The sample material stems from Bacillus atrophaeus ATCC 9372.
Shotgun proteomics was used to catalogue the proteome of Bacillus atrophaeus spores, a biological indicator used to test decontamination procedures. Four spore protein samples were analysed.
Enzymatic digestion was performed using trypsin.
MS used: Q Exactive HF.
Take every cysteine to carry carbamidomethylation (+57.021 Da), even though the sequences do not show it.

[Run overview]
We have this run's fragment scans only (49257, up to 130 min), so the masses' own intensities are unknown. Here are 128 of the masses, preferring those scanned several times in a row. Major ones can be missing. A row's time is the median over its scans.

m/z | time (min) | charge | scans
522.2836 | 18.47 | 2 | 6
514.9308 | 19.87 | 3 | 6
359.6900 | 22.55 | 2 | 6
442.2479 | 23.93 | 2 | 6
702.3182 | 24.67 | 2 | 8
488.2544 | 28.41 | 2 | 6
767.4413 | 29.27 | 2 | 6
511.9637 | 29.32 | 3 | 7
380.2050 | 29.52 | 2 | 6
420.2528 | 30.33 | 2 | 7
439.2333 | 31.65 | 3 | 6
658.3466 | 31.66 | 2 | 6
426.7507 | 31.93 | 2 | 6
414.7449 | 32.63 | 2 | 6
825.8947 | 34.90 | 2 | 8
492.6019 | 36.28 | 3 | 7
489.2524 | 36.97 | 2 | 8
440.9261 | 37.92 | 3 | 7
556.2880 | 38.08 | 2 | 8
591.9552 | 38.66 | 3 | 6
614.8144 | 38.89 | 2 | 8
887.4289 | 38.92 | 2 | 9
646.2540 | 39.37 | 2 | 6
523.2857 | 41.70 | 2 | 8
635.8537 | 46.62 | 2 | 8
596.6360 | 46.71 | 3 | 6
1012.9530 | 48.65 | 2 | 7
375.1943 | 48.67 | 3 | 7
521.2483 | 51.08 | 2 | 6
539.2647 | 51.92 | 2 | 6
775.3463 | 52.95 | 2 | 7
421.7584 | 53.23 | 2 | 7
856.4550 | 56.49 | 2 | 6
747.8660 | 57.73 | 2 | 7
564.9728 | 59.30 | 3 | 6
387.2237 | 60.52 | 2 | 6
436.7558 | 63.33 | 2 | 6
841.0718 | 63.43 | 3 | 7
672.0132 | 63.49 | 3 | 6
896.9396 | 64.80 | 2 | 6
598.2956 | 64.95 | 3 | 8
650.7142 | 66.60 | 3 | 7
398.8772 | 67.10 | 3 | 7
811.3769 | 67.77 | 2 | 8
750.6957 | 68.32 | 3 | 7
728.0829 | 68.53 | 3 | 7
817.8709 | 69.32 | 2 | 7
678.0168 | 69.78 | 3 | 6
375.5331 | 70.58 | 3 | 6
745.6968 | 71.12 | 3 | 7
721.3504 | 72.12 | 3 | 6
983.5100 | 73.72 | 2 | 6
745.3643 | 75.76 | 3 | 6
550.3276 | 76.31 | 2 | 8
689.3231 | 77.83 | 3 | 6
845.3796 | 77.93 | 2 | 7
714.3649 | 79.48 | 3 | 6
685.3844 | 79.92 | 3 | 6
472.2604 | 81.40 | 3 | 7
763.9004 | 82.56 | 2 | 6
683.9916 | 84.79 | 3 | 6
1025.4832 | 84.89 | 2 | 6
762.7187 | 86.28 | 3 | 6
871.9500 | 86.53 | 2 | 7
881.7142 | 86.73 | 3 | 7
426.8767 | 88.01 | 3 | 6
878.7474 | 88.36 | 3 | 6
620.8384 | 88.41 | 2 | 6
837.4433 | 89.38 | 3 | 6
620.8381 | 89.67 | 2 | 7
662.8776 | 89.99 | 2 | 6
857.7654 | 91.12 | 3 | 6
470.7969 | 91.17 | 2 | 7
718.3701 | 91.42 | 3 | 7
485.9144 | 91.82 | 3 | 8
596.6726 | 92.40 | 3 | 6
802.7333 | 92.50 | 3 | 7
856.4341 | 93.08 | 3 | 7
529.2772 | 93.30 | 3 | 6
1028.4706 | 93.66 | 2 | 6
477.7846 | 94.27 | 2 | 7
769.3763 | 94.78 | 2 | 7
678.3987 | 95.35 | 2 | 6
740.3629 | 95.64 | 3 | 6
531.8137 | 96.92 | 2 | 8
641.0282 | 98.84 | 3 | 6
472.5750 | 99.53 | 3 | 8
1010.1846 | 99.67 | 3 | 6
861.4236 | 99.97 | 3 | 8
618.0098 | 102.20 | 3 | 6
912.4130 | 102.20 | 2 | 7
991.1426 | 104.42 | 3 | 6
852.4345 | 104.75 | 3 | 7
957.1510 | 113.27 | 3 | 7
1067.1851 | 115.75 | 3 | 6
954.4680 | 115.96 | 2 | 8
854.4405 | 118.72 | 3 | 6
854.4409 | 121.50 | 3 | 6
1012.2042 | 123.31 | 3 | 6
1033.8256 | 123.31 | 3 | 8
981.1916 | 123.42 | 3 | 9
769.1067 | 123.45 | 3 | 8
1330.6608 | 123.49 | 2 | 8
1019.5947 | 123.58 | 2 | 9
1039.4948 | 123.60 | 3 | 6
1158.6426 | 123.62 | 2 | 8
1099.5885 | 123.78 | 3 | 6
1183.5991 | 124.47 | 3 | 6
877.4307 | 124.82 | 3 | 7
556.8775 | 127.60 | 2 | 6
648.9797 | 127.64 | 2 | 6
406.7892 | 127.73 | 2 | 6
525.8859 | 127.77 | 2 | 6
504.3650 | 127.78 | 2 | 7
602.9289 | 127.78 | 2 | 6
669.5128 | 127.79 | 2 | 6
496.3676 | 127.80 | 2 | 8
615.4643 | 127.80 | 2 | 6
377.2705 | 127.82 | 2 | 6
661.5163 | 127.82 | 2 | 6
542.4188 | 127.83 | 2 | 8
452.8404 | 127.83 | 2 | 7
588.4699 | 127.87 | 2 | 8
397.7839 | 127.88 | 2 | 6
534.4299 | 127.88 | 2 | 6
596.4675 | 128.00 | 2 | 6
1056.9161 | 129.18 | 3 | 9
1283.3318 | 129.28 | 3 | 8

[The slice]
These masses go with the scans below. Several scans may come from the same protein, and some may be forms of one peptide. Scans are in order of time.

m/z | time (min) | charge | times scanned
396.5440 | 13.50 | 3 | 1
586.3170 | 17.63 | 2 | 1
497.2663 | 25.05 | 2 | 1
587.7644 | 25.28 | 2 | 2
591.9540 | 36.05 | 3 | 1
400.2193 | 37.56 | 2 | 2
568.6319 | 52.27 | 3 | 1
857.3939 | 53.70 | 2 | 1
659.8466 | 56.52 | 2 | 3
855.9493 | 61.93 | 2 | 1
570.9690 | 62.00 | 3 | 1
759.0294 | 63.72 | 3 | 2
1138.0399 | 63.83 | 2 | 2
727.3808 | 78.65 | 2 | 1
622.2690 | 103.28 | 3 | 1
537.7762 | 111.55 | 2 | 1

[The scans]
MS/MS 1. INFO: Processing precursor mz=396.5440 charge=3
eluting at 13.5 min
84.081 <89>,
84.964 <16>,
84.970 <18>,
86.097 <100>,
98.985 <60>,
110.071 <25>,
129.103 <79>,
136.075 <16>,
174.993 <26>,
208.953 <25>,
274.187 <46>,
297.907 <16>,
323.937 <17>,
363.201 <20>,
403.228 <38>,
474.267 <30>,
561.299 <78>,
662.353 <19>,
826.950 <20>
Marked peaks: immonium K-17 (84.081), immonium L/I (86.097), immonium H (110.071), y2 (274.187), y3 (403.228), y4 (474.267), y5 (561.299), y6 (662.353)
Putative peptide: M(+15.99)KHLTSAEVR (confidence 0.98)
Protein: Alanine--tRNA ligase (alaS, A0ABN3ZBS1)

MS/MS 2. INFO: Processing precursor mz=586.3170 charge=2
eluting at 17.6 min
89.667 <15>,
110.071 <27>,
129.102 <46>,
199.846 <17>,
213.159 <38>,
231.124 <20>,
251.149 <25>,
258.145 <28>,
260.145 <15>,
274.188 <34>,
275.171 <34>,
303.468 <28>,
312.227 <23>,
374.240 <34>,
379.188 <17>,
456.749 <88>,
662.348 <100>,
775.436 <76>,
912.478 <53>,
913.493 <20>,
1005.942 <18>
Marked peaks: immonium H (110.071), int HL (251.149), b2 (260.145), y2 (274.188), b3-18 (379.188), y8^2 (456.749), y6 (662.348), y7 (775.436), y8 (912.478)
Putative peptide: MKHLTSAEVR (confidence 0.90)
Protein: Alanine--tRNA ligase (alaS, A0ABN3ZBS1)

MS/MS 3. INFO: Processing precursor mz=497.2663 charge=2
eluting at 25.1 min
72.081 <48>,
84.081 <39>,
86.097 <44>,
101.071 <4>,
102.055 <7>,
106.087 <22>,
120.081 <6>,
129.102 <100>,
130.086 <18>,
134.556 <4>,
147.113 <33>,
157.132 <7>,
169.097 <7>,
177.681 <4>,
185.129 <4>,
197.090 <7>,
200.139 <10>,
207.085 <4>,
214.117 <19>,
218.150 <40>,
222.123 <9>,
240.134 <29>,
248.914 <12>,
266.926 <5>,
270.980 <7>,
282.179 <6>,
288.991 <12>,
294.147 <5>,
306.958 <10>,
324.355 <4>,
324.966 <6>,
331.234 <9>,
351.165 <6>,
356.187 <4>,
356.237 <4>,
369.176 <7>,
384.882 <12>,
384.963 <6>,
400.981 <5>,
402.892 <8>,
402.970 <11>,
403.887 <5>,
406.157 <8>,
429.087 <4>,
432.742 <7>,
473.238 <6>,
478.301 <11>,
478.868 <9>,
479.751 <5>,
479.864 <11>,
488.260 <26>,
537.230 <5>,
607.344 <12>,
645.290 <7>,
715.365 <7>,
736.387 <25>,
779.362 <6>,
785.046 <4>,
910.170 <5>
Marked peaks: immonium K-17 (84.081), immonium L/I (86.097), a1 (102.055), immonium F (120.081), y1-18 (129.102), y1-17 (130.086), y1 (147.113), y2-18 (200.139), y2 (218.150), b2-18 (240.134), y3 (331.234), b3-18 (369.176), int EEF (406.157), y7^2 (432.742), y4 (478.301), parent-18^2 (488.260), y5 (607.344), b5-18 (645.290), y6 (736.387)
Putative peptide: EKEEFIAK (confidence 0.99)
Protein: Alanine--tRNA ligase (alaS, A0ABN3ZBS1)

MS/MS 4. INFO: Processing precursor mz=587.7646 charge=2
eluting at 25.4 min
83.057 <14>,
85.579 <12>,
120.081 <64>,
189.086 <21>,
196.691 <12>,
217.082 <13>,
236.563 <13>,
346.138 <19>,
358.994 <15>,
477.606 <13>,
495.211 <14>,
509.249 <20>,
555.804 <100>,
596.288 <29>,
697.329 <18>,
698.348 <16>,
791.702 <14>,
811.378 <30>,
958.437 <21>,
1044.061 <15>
Marked peaks: immonium F (120.081), a2 (189.086), b2 (217.082), b3-18 (346.138), y5 (509.249), y6 (596.288), y7 (697.329), y8 (811.378), y9 (958.437)
Putative peptide: DTFNTSSSTSK (confidence 0.99)
Protein: Foldase protein PrsA (prsA, A0ABM5LUI5)

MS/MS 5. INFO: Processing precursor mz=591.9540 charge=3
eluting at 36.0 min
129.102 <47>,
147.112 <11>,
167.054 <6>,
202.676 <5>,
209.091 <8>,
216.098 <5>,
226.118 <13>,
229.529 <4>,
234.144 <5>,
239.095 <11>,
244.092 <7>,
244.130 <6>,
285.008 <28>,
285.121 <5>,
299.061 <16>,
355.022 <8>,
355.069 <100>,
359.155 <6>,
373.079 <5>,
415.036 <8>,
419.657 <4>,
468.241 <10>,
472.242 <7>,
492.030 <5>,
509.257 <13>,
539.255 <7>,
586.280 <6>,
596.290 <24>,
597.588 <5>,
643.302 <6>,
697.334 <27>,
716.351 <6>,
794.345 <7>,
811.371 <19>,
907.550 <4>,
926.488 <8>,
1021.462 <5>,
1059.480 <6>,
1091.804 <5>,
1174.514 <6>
Relative to scan 4, this peptide measures about 599.33 Da heavier. Recurring here: scan 4's y5, y6, y7 and y8.
Marked peaks: y1-18 (129.102), y1 (147.112), b2-18 (226.118), y2 (234.144), b2 (244.130), b3 (359.155), b4 (472.242), y5 (509.257), b9^2 (539.255), parent-17^3 (586.280), y6 (596.290), y12-17^2 (643.302), y7 (697.334), y8-17 (794.345), y8 (811.371), y10 (1059.480), y11 (1174.514)
Putative peptide: DKDLKDTFNTSSSTSK (confidence 0.99)
Protein: Foldase protein PrsA (prsA, A0ABM5LUI5)

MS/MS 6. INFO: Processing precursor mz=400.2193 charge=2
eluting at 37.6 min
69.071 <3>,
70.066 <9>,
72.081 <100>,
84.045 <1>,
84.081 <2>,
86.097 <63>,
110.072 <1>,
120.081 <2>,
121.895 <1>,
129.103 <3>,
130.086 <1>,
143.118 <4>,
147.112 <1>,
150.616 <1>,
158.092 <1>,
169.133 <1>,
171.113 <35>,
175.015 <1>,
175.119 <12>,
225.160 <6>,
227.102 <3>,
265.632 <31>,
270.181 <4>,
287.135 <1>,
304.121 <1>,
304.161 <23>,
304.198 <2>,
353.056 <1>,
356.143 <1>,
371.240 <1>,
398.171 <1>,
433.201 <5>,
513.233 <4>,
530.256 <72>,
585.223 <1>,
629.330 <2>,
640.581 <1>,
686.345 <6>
Marked peaks: immonium P (70.066), immonium V (72.081), immonium E-18 (84.045), immonium L/I (86.097), a2 (143.118), y1-17 (158.092), b2 (171.113), y1 (175.119), int PE (227.102), y4^2 (265.632), b3 (270.181), y2-17 (287.135), y2 (304.161), int PEE (356.143), y3 (433.201), y4-17 (513.233), y4 (530.256), y5 (629.330), y6 (686.345)
Putative peptide: IGVPEER (confidence 0.99)
Protein: Alanine--tRNA ligase (alaS, A0ABN3ZBS1)

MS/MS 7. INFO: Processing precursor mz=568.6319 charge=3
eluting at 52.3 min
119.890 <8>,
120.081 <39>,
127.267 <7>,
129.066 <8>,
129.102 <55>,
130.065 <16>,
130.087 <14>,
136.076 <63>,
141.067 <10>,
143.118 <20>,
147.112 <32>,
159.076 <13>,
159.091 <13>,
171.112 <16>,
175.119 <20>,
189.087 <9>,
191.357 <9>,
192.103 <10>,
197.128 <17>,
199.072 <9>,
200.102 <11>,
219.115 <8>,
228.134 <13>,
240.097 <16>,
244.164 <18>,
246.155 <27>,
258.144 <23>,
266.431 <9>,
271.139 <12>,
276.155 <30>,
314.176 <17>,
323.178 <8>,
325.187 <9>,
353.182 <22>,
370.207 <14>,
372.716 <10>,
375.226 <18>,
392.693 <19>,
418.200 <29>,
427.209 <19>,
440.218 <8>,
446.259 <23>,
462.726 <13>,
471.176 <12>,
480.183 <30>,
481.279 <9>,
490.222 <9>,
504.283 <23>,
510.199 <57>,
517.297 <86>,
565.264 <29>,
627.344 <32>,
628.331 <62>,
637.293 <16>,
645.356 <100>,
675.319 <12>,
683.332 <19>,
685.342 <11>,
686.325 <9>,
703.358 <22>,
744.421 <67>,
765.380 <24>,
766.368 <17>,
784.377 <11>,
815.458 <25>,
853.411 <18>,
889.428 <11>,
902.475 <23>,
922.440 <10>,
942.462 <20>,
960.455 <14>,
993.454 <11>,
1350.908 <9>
Marked peaks: y1-18 (129.102), y1-17 (130.087), int SA-18 (141.067), int AV-28 (143.118), y1 (147.112), int SA (159.076), int AV (171.112), int TS (189.087), int QA (200.102), int VQ (228.134), b2-18 (240.097), y2-18 (258.144), int QAA (271.139), y2 (276.155), y6-18^2 (314.176), y6^2 (323.178), int AVQA (370.207), y7^2 (372.716), y3 (375.226), b7-18^2 (392.693), y4 (446.259), b4-18 (481.279), y5 (517.297), y6-18 (627.344), y6-17 (628.331), y6 (645.356), b6-18 (683.332), y7 (744.421), b7-18 (784.377), y8 (815.458), b8 (889.428), b9-18 (942.462), b9 (960.455)
Putative peptide: EQKLSDTSAVQAAVEK (confidence 0.99)
Protein: Foldase protein PrsA (prsA, A0ABM5LUI5)

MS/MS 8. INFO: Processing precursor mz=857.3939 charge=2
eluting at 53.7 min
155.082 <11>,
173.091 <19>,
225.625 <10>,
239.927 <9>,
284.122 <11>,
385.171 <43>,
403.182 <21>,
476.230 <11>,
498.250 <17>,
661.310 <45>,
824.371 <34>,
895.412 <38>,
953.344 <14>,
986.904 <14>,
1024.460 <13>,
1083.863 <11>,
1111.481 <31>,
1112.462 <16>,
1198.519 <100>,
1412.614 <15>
Marked peaks: b2-18 (155.082), b2 (173.091), b3-18 (284.122), b4-18 (385.171), b4 (403.182), y4 (476.230), b5-18 (498.250), y6 (661.310), y7 (824.371), y8 (895.412), y9 (1024.460), y10 (1111.481), y11 (1198.519)
Putative peptide: ATETISSEAYGQDDVK (confidence 0.99)
Protein: Alanine--tRNA ligase (alaS, A0ABN3ZBS1)

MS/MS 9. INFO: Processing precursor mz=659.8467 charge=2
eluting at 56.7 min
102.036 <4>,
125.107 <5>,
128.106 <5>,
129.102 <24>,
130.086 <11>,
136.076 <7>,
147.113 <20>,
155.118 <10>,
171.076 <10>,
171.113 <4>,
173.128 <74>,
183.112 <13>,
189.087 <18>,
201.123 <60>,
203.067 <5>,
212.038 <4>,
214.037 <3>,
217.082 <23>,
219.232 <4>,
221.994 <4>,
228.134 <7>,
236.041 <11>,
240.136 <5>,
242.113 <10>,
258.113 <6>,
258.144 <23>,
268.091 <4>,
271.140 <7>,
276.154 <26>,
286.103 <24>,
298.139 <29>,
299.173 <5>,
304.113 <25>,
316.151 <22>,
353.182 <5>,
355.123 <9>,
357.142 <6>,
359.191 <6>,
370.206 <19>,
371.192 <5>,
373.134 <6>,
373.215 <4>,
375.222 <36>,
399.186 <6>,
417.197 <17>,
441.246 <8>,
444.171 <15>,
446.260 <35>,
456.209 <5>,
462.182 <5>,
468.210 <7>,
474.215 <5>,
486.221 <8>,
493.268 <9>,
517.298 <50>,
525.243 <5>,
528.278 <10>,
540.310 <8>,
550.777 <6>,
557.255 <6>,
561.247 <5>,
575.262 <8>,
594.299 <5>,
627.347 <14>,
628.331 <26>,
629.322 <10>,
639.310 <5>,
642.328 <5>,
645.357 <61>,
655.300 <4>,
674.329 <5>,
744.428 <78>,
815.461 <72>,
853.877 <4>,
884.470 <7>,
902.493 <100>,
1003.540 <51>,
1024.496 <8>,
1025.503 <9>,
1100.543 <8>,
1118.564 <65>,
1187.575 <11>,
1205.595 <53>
Against scan 7, the neutral mass is about 385.20 Da lighter. Recurring here: scan 7's y1, y2, y3, y4, y5, y6, y7 and y8. Moved by the same mass: that scan's b9 to 575.262 (b6 here).
Marked peaks: y1-18 (129.102), y1-17 (130.086), y1 (147.113), int TS-18 (171.076), int AV (171.113), a2 (173.128), b2-18 (183.112), int TS (189.087), b2 (201.123), int SD (203.067), int DT (217.082), int VQ (228.134), y2-18 (258.144), int QAA (271.140), y2 (276.154), int SDT-18 (286.103), b3-18 (298.139), int AVQ (299.173), int SDT (304.113), b3 (316.151), int TSAV (359.191), int AVQA (370.206), int AAVE (371.192), y3 (375.222), b4-18 (399.186), b4 (417.197), y4 (446.260), b5-18 (486.221), y10-18^2 (493.268), y5 (517.298), y11-18^2 (550.777), b6-18 (557.255), b6 (575.262), y12-18^2 (594.299), y6-18 (627.347), y6-17 (628.331), y6 (645.357), b7 (674.329), y7 (744.428), y8 (815.461), y9-18 (884.470), y9 (902.493), y10 (1003.540), y11-18 (1100.543), y11 (1118.564), y12-18 (1187.575), y12 (1205.595)
Putative peptide: LSDTSAVQAAVEK (confidence 0.99)
Protein: Foldase protein PrsA (prsA, A0ABM5LUI5)

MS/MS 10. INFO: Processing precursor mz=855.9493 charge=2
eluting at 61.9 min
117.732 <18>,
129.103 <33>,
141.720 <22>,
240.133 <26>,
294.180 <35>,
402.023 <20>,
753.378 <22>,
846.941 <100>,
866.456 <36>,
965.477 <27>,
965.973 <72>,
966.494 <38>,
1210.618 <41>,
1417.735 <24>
Marked peaks: y1-18 (129.103), b2-18 (240.133), y2 (294.180), y7 (753.378), parent-18^2 (846.941), y8 (866.456), y12 (1210.618), b14 (1417.735)
Putative peptide: EKDKGSSLISGTDVFK (confidence 0.90)
Protein: Alanine--tRNA ligase (alaS, A0ABN3ZBS1)

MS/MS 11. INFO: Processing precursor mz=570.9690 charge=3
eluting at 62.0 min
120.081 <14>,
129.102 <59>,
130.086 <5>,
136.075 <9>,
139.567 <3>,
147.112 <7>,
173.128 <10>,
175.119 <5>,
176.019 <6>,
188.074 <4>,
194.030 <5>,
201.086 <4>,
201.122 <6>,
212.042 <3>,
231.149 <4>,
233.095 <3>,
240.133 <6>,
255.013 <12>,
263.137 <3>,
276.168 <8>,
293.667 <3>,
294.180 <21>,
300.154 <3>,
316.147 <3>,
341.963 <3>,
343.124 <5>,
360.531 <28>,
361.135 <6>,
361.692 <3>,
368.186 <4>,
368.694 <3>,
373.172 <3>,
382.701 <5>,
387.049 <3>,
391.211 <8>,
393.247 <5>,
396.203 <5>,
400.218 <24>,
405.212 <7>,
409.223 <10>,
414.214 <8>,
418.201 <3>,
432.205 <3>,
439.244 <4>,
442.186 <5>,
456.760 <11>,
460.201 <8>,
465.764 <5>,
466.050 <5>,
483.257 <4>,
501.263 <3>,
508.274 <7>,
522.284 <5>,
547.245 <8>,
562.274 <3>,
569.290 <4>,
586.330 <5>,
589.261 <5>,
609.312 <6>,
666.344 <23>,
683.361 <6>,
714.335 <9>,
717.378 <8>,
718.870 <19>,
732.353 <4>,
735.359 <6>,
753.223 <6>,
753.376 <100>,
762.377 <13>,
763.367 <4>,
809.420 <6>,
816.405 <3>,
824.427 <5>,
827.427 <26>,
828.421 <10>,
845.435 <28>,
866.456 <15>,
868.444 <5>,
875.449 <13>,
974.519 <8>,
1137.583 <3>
The same neutral mass as scan 10, at another charge and at about the same time. Shared peaks include scan 10's y2, y7 and y8.
Marked peaks: immonium F (120.081), y1-18 (129.102), y1-17 (130.086), y1 (147.112), int SL-28 (173.128), int SL (201.122), b2-18 (240.133), y2 (294.180), int TDV (316.147), int SGTD (361.135), y7-18^2 (368.186), b3 (373.172), y3 (393.247), b8-18^2 (414.214), b4-18 (483.257), b4 (501.263), y4 (508.274), y6 (666.344), b7-18 (714.335), y14-17^2 (718.870), b7 (732.353), y7-18 (735.359), y7 (753.376), b8-18 (827.427), b8 (845.435), y8 (866.456)
Putative peptide: EKDKGSSLISGTDVFK (confidence 0.99)
Protein: Alanine--tRNA ligase (alaS, A0ABN3ZBS1)
Further peaks fit a co-eluting peptide: FKAEVYVLSKEEGGR/3 at m/z 571.30, with y1 (175.119), b2 (276.168), y4 (418.201), y5 (547.245), y7 (762.377), y8 (875.449), y9 (974.519), y10 (1137.583)

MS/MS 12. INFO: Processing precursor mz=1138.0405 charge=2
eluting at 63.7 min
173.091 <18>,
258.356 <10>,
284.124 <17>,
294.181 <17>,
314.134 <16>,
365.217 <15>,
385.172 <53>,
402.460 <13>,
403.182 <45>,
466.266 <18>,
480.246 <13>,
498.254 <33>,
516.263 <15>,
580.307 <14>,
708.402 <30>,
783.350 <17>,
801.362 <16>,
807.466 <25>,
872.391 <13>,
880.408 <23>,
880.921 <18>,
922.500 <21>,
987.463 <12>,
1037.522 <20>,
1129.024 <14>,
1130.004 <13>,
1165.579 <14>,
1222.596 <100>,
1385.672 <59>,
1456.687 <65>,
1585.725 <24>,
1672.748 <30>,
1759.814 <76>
Compared with scan 8, the neutral mass is about 561.29 Da heavier. Shared peaks include scan 8's b2 and b4. Moved by the same mass: that scan's y4 to 1037.522 (y9 here), y6 to 1222.596 (y11 here), y7 to 1385.672 (y12 here), y8 to 1456.687 (y13 here), y9 to 1585.725 (y14 here).
Marked peaks: b2 (173.091), b3-18 (284.124), y2 (294.181), y3 (365.217), b4-18 (385.172), b4 (403.182), y4 (466.266), b5-18 (498.254), b5 (516.263), y5 (580.307), y6 (708.402), b8-18 (801.362), y7 (807.466), b9-18 (872.391), y16^2 (880.408), y8 (922.500), y18^2 (987.463), y9 (1037.522), parent-18^2 (1129.024), y10 (1165.579), y11 (1222.596), y12 (1385.672), y13 (1456.687), y14 (1585.725), y15 (1672.748), y16 (1759.814)
Putative peptide: ATETISSEAYGQDDVKNTAFK (confidence 0.99)
Protein: Alanine--tRNA ligase (alaS, A0ABN3ZBS1)

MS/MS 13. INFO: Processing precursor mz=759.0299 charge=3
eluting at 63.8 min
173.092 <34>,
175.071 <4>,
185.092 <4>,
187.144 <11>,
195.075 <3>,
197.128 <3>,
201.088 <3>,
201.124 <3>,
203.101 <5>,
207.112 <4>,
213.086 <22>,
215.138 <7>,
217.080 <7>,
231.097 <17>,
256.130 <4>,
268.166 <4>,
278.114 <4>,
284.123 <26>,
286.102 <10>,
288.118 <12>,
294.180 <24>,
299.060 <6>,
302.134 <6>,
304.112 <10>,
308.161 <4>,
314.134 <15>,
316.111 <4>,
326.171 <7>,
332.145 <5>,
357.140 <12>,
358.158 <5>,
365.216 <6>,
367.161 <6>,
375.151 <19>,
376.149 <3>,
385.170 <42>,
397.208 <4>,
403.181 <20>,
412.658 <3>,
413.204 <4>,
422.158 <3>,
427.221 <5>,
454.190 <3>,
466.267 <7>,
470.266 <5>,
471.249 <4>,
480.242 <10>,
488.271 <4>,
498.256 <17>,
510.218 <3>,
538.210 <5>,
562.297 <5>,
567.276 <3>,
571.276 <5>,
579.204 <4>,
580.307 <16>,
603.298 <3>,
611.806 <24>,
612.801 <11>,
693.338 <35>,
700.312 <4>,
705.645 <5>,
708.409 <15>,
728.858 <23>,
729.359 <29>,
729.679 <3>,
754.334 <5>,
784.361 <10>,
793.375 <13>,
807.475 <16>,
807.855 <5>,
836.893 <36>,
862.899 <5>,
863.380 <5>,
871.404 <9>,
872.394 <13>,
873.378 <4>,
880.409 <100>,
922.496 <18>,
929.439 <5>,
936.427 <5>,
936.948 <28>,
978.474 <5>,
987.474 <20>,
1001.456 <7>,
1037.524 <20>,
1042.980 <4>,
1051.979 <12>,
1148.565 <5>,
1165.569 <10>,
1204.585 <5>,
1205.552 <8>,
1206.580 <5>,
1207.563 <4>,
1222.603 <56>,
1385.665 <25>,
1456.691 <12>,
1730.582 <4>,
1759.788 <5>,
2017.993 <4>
The same neutral mass as scan 12, in a different charge state and at about the same time. Recurring here: that scan's y8, y9, y10, y11, y12, y13, y16^2 and y18^2.
Marked peaks: b2 (173.092), int SS (175.071), int TI-28 (187.144), int TI-18 (197.128), int EA (201.088), int IS (201.124), int TE-28 (203.101), int TE-18 (213.086), int TI (215.138), int SE (217.080), int TE (231.097), b3-18 (284.123), int SSE-18 (286.102), int SEA (288.118), y2 (294.180), b3 (302.134), int SSE (304.112), int TET-18 (314.134), int TET (332.145), y3 (365.216), int SSEA (375.151), b4-18 (385.170), b4 (403.181), y4 (466.267), b5-18 (498.256), y5-18 (562.297), y5 (580.307), b6 (603.298), y11^2 (611.806), y12^2 (693.338), y6 (708.409), y13^2 (728.858), y13^2 13C (729.359), y14^2 (793.375), y7 (807.475), y15^2 (836.893), y16-18^2 (871.404), b9-18 (872.394), y16^2 (880.409), y8 (922.496), y17^2 (936.948), y18-18^2 (978.474), y18^2 (987.474), y9 (1037.524), y19-18^2 (1042.980), y10-17 (1148.565), y10 (1165.569), y11-18 (1204.585), y11 (1222.603), y12 (1385.665), y13 (1456.691)
Putative peptide: ATETISSEAYGQDDVKNTAFK (confidence 0.99)
Protein: Alanine--tRNA ligase (alaS, A0ABN3ZBS1)

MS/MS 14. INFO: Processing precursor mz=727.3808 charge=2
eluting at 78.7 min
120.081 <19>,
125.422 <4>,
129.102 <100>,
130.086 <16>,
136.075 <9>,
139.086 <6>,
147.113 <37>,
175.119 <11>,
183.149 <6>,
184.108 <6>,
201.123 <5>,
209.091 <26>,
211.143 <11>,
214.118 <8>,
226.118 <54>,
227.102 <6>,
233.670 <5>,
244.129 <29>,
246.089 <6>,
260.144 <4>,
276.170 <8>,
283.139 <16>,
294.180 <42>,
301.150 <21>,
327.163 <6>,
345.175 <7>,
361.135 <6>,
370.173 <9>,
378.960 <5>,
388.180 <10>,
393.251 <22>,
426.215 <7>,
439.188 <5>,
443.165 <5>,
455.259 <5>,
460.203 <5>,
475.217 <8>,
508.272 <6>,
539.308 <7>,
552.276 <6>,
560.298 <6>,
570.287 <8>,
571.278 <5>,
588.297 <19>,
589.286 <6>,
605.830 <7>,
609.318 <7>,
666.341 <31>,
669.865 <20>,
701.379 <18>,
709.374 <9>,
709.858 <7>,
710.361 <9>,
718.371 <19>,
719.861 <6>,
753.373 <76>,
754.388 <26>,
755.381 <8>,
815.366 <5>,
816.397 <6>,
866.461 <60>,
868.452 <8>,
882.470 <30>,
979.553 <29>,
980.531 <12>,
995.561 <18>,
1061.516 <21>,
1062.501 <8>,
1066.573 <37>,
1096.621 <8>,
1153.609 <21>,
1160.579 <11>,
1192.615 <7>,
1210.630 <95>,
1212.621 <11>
Relative to scan 10, the neutral mass is about 257.14 Da lighter. Shared peaks include that scan's y2, y7, y8 and y12. Moved by the same mass: scan 10's b14 to 1160.579 (b12 here).
Marked peaks: immonium F (120.081), y1-18 (129.102), y1-17 (130.086), y1 (147.113), int SL (201.123), b2-18 (226.118), b2-17 (227.102), b2 (244.129), y2-18 (276.170), b3-18 (283.139), y2 (294.180), b3 (301.150), int GSSL (345.175), int SGTD (361.135), b4-18 (370.173), b4 (388.180), y3 (393.251), b5 (475.217), y4 (508.272), b6-18 (570.287), b6-17 (571.278), b6 (588.297), y12^2 (605.830), y5 (609.318), y6 (666.341), y13^2 (669.865), b7 (701.379), parent-18^2 (718.371), y7 (753.373), y8 (866.461), y9 (979.553), b11 (1061.516), y10 (1066.573), y11 (1153.609), b12 (1160.579), y12-18 (1192.615), y12 (1210.630)
Putative peptide: DKGSSLISGTDVFK (confidence 0.99)
Protein: Alanine--tRNA ligase (alaS, A0ABN3ZBS1)

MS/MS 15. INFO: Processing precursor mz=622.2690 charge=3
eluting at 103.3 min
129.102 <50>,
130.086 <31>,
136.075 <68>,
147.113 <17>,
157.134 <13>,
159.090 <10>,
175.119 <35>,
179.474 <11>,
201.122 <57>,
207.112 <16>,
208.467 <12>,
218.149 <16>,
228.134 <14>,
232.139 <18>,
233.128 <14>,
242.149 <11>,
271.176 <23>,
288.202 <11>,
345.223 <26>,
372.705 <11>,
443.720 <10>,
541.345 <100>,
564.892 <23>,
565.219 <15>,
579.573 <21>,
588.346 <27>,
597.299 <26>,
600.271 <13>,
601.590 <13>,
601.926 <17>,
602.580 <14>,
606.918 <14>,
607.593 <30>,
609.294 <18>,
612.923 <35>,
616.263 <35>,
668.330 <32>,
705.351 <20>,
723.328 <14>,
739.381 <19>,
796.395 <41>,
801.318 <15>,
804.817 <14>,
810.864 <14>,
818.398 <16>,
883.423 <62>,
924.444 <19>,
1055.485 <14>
Marked peaks: no assignments
Putative peptide: unknown

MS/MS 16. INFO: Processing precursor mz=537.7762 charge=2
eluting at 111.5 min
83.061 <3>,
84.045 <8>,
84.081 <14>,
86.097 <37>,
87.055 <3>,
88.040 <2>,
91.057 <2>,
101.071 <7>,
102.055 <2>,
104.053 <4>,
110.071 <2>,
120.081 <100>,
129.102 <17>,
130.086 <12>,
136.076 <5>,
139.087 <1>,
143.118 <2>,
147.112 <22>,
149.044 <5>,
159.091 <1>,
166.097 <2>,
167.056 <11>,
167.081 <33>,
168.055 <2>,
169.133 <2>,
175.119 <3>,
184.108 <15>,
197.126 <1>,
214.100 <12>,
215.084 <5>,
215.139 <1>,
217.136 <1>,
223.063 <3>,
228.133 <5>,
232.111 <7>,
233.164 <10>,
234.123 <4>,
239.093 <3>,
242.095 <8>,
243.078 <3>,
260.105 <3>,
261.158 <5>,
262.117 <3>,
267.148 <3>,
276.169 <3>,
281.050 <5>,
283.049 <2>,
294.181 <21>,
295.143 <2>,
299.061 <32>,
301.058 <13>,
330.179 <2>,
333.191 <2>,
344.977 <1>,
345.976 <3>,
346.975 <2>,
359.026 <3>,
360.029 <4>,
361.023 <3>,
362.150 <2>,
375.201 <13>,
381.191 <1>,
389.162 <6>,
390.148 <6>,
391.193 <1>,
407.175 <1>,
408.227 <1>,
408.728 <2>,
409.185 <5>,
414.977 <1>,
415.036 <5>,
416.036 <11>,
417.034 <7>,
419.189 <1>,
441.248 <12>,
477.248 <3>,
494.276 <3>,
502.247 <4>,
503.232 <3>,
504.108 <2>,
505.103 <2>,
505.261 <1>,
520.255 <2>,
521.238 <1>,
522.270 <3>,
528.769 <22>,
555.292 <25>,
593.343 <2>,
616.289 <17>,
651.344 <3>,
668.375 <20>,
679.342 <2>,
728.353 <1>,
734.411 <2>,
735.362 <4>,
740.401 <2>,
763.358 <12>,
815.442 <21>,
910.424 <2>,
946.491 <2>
Marked peaks: immonium Q-17 (84.045), immonium K-17 (84.081), immonium L/I (86.097), immonium N (87.055), a1 (101.071), immonium M (104.053), immonium F (120.081), y1-18 (129.102), y1-17 (130.086), y1 (147.112), int LN (228.133), a2 (232.111), int FL-28 (233.164), int NF-28 (234.123), b2-18 (242.095), b2-17 (243.078), b2 (260.105), int FL (261.158), int NF (262.117), int FF-28 (267.148), y2-18 (276.169), y2 (294.181), int FF (295.143), int FLN (375.201), b3-18 (389.162), b3-17 (390.148), b3 (407.175), y6^2 (408.227), int NFF (409.185), y3 (441.248), b4-18 (502.247), b4-17 (503.232), b4 (520.255), int FLNF (522.270), parent-18^2 (528.769), y4 (555.292), b5-18 (616.289), y5-17 (651.344), y5 (668.375), b6-18 (763.358), y6 (815.442), b7-18 (910.424), y7 (946.491)
Putative peptide: QMFLNFFK (confidence 0.99)
Protein: Alanine--tRNA ligase (alaS, A0ABN3ZBS1)

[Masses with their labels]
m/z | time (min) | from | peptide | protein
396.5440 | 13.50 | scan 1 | M(+15.99)KHLTSAEVR | alaS
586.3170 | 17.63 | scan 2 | MKHLTSAEVR | alaS
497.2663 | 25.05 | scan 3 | EKEEFIAK | alaS
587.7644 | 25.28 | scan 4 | DTFNTSSSTSK | prsA
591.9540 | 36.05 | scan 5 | DKDLKDTFNTSSSTSK | prsA
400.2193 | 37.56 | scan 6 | IGVPEER | alaS
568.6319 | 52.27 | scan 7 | EQKLSDTSAVQAAVEK | prsA
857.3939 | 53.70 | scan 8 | ATETISSEAYGQDDVK | alaS
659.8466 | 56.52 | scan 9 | LSDTSAVQAAVEK | prsA
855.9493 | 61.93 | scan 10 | EKDKGSSLISGTDVFK | alaS
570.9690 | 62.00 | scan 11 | EKDKGSSLISGTDVFK | alaS
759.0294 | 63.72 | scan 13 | ATETISSEAYGQDDVKNTAFK | alaS
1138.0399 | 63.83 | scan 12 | ATETISSEAYGQDDVKNTAFK | alaS
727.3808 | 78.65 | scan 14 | DKGSSLISGTDVFK | alaS
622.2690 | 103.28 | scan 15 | unknown | -
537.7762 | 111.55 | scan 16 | QMFLNFFK | alaS

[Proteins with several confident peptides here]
- Scans 1, 2, 3, 6, 8, 10, 11, 12, 13, 14 and 16: 8 peptides of Alanine--tRNA ligase (alaS, A0ABN3ZBS1). These scans cover residues 1-18, 144-150, 256-276, 345-352 and 379-394 of its 878 residues.
- Scans 4, 5, 7 and 9: 4 peptides of Foldase protein PrsA (prsA, A0ABM5LUI5). These scans cover residues 243-258 and 269-284 of its 284 residues.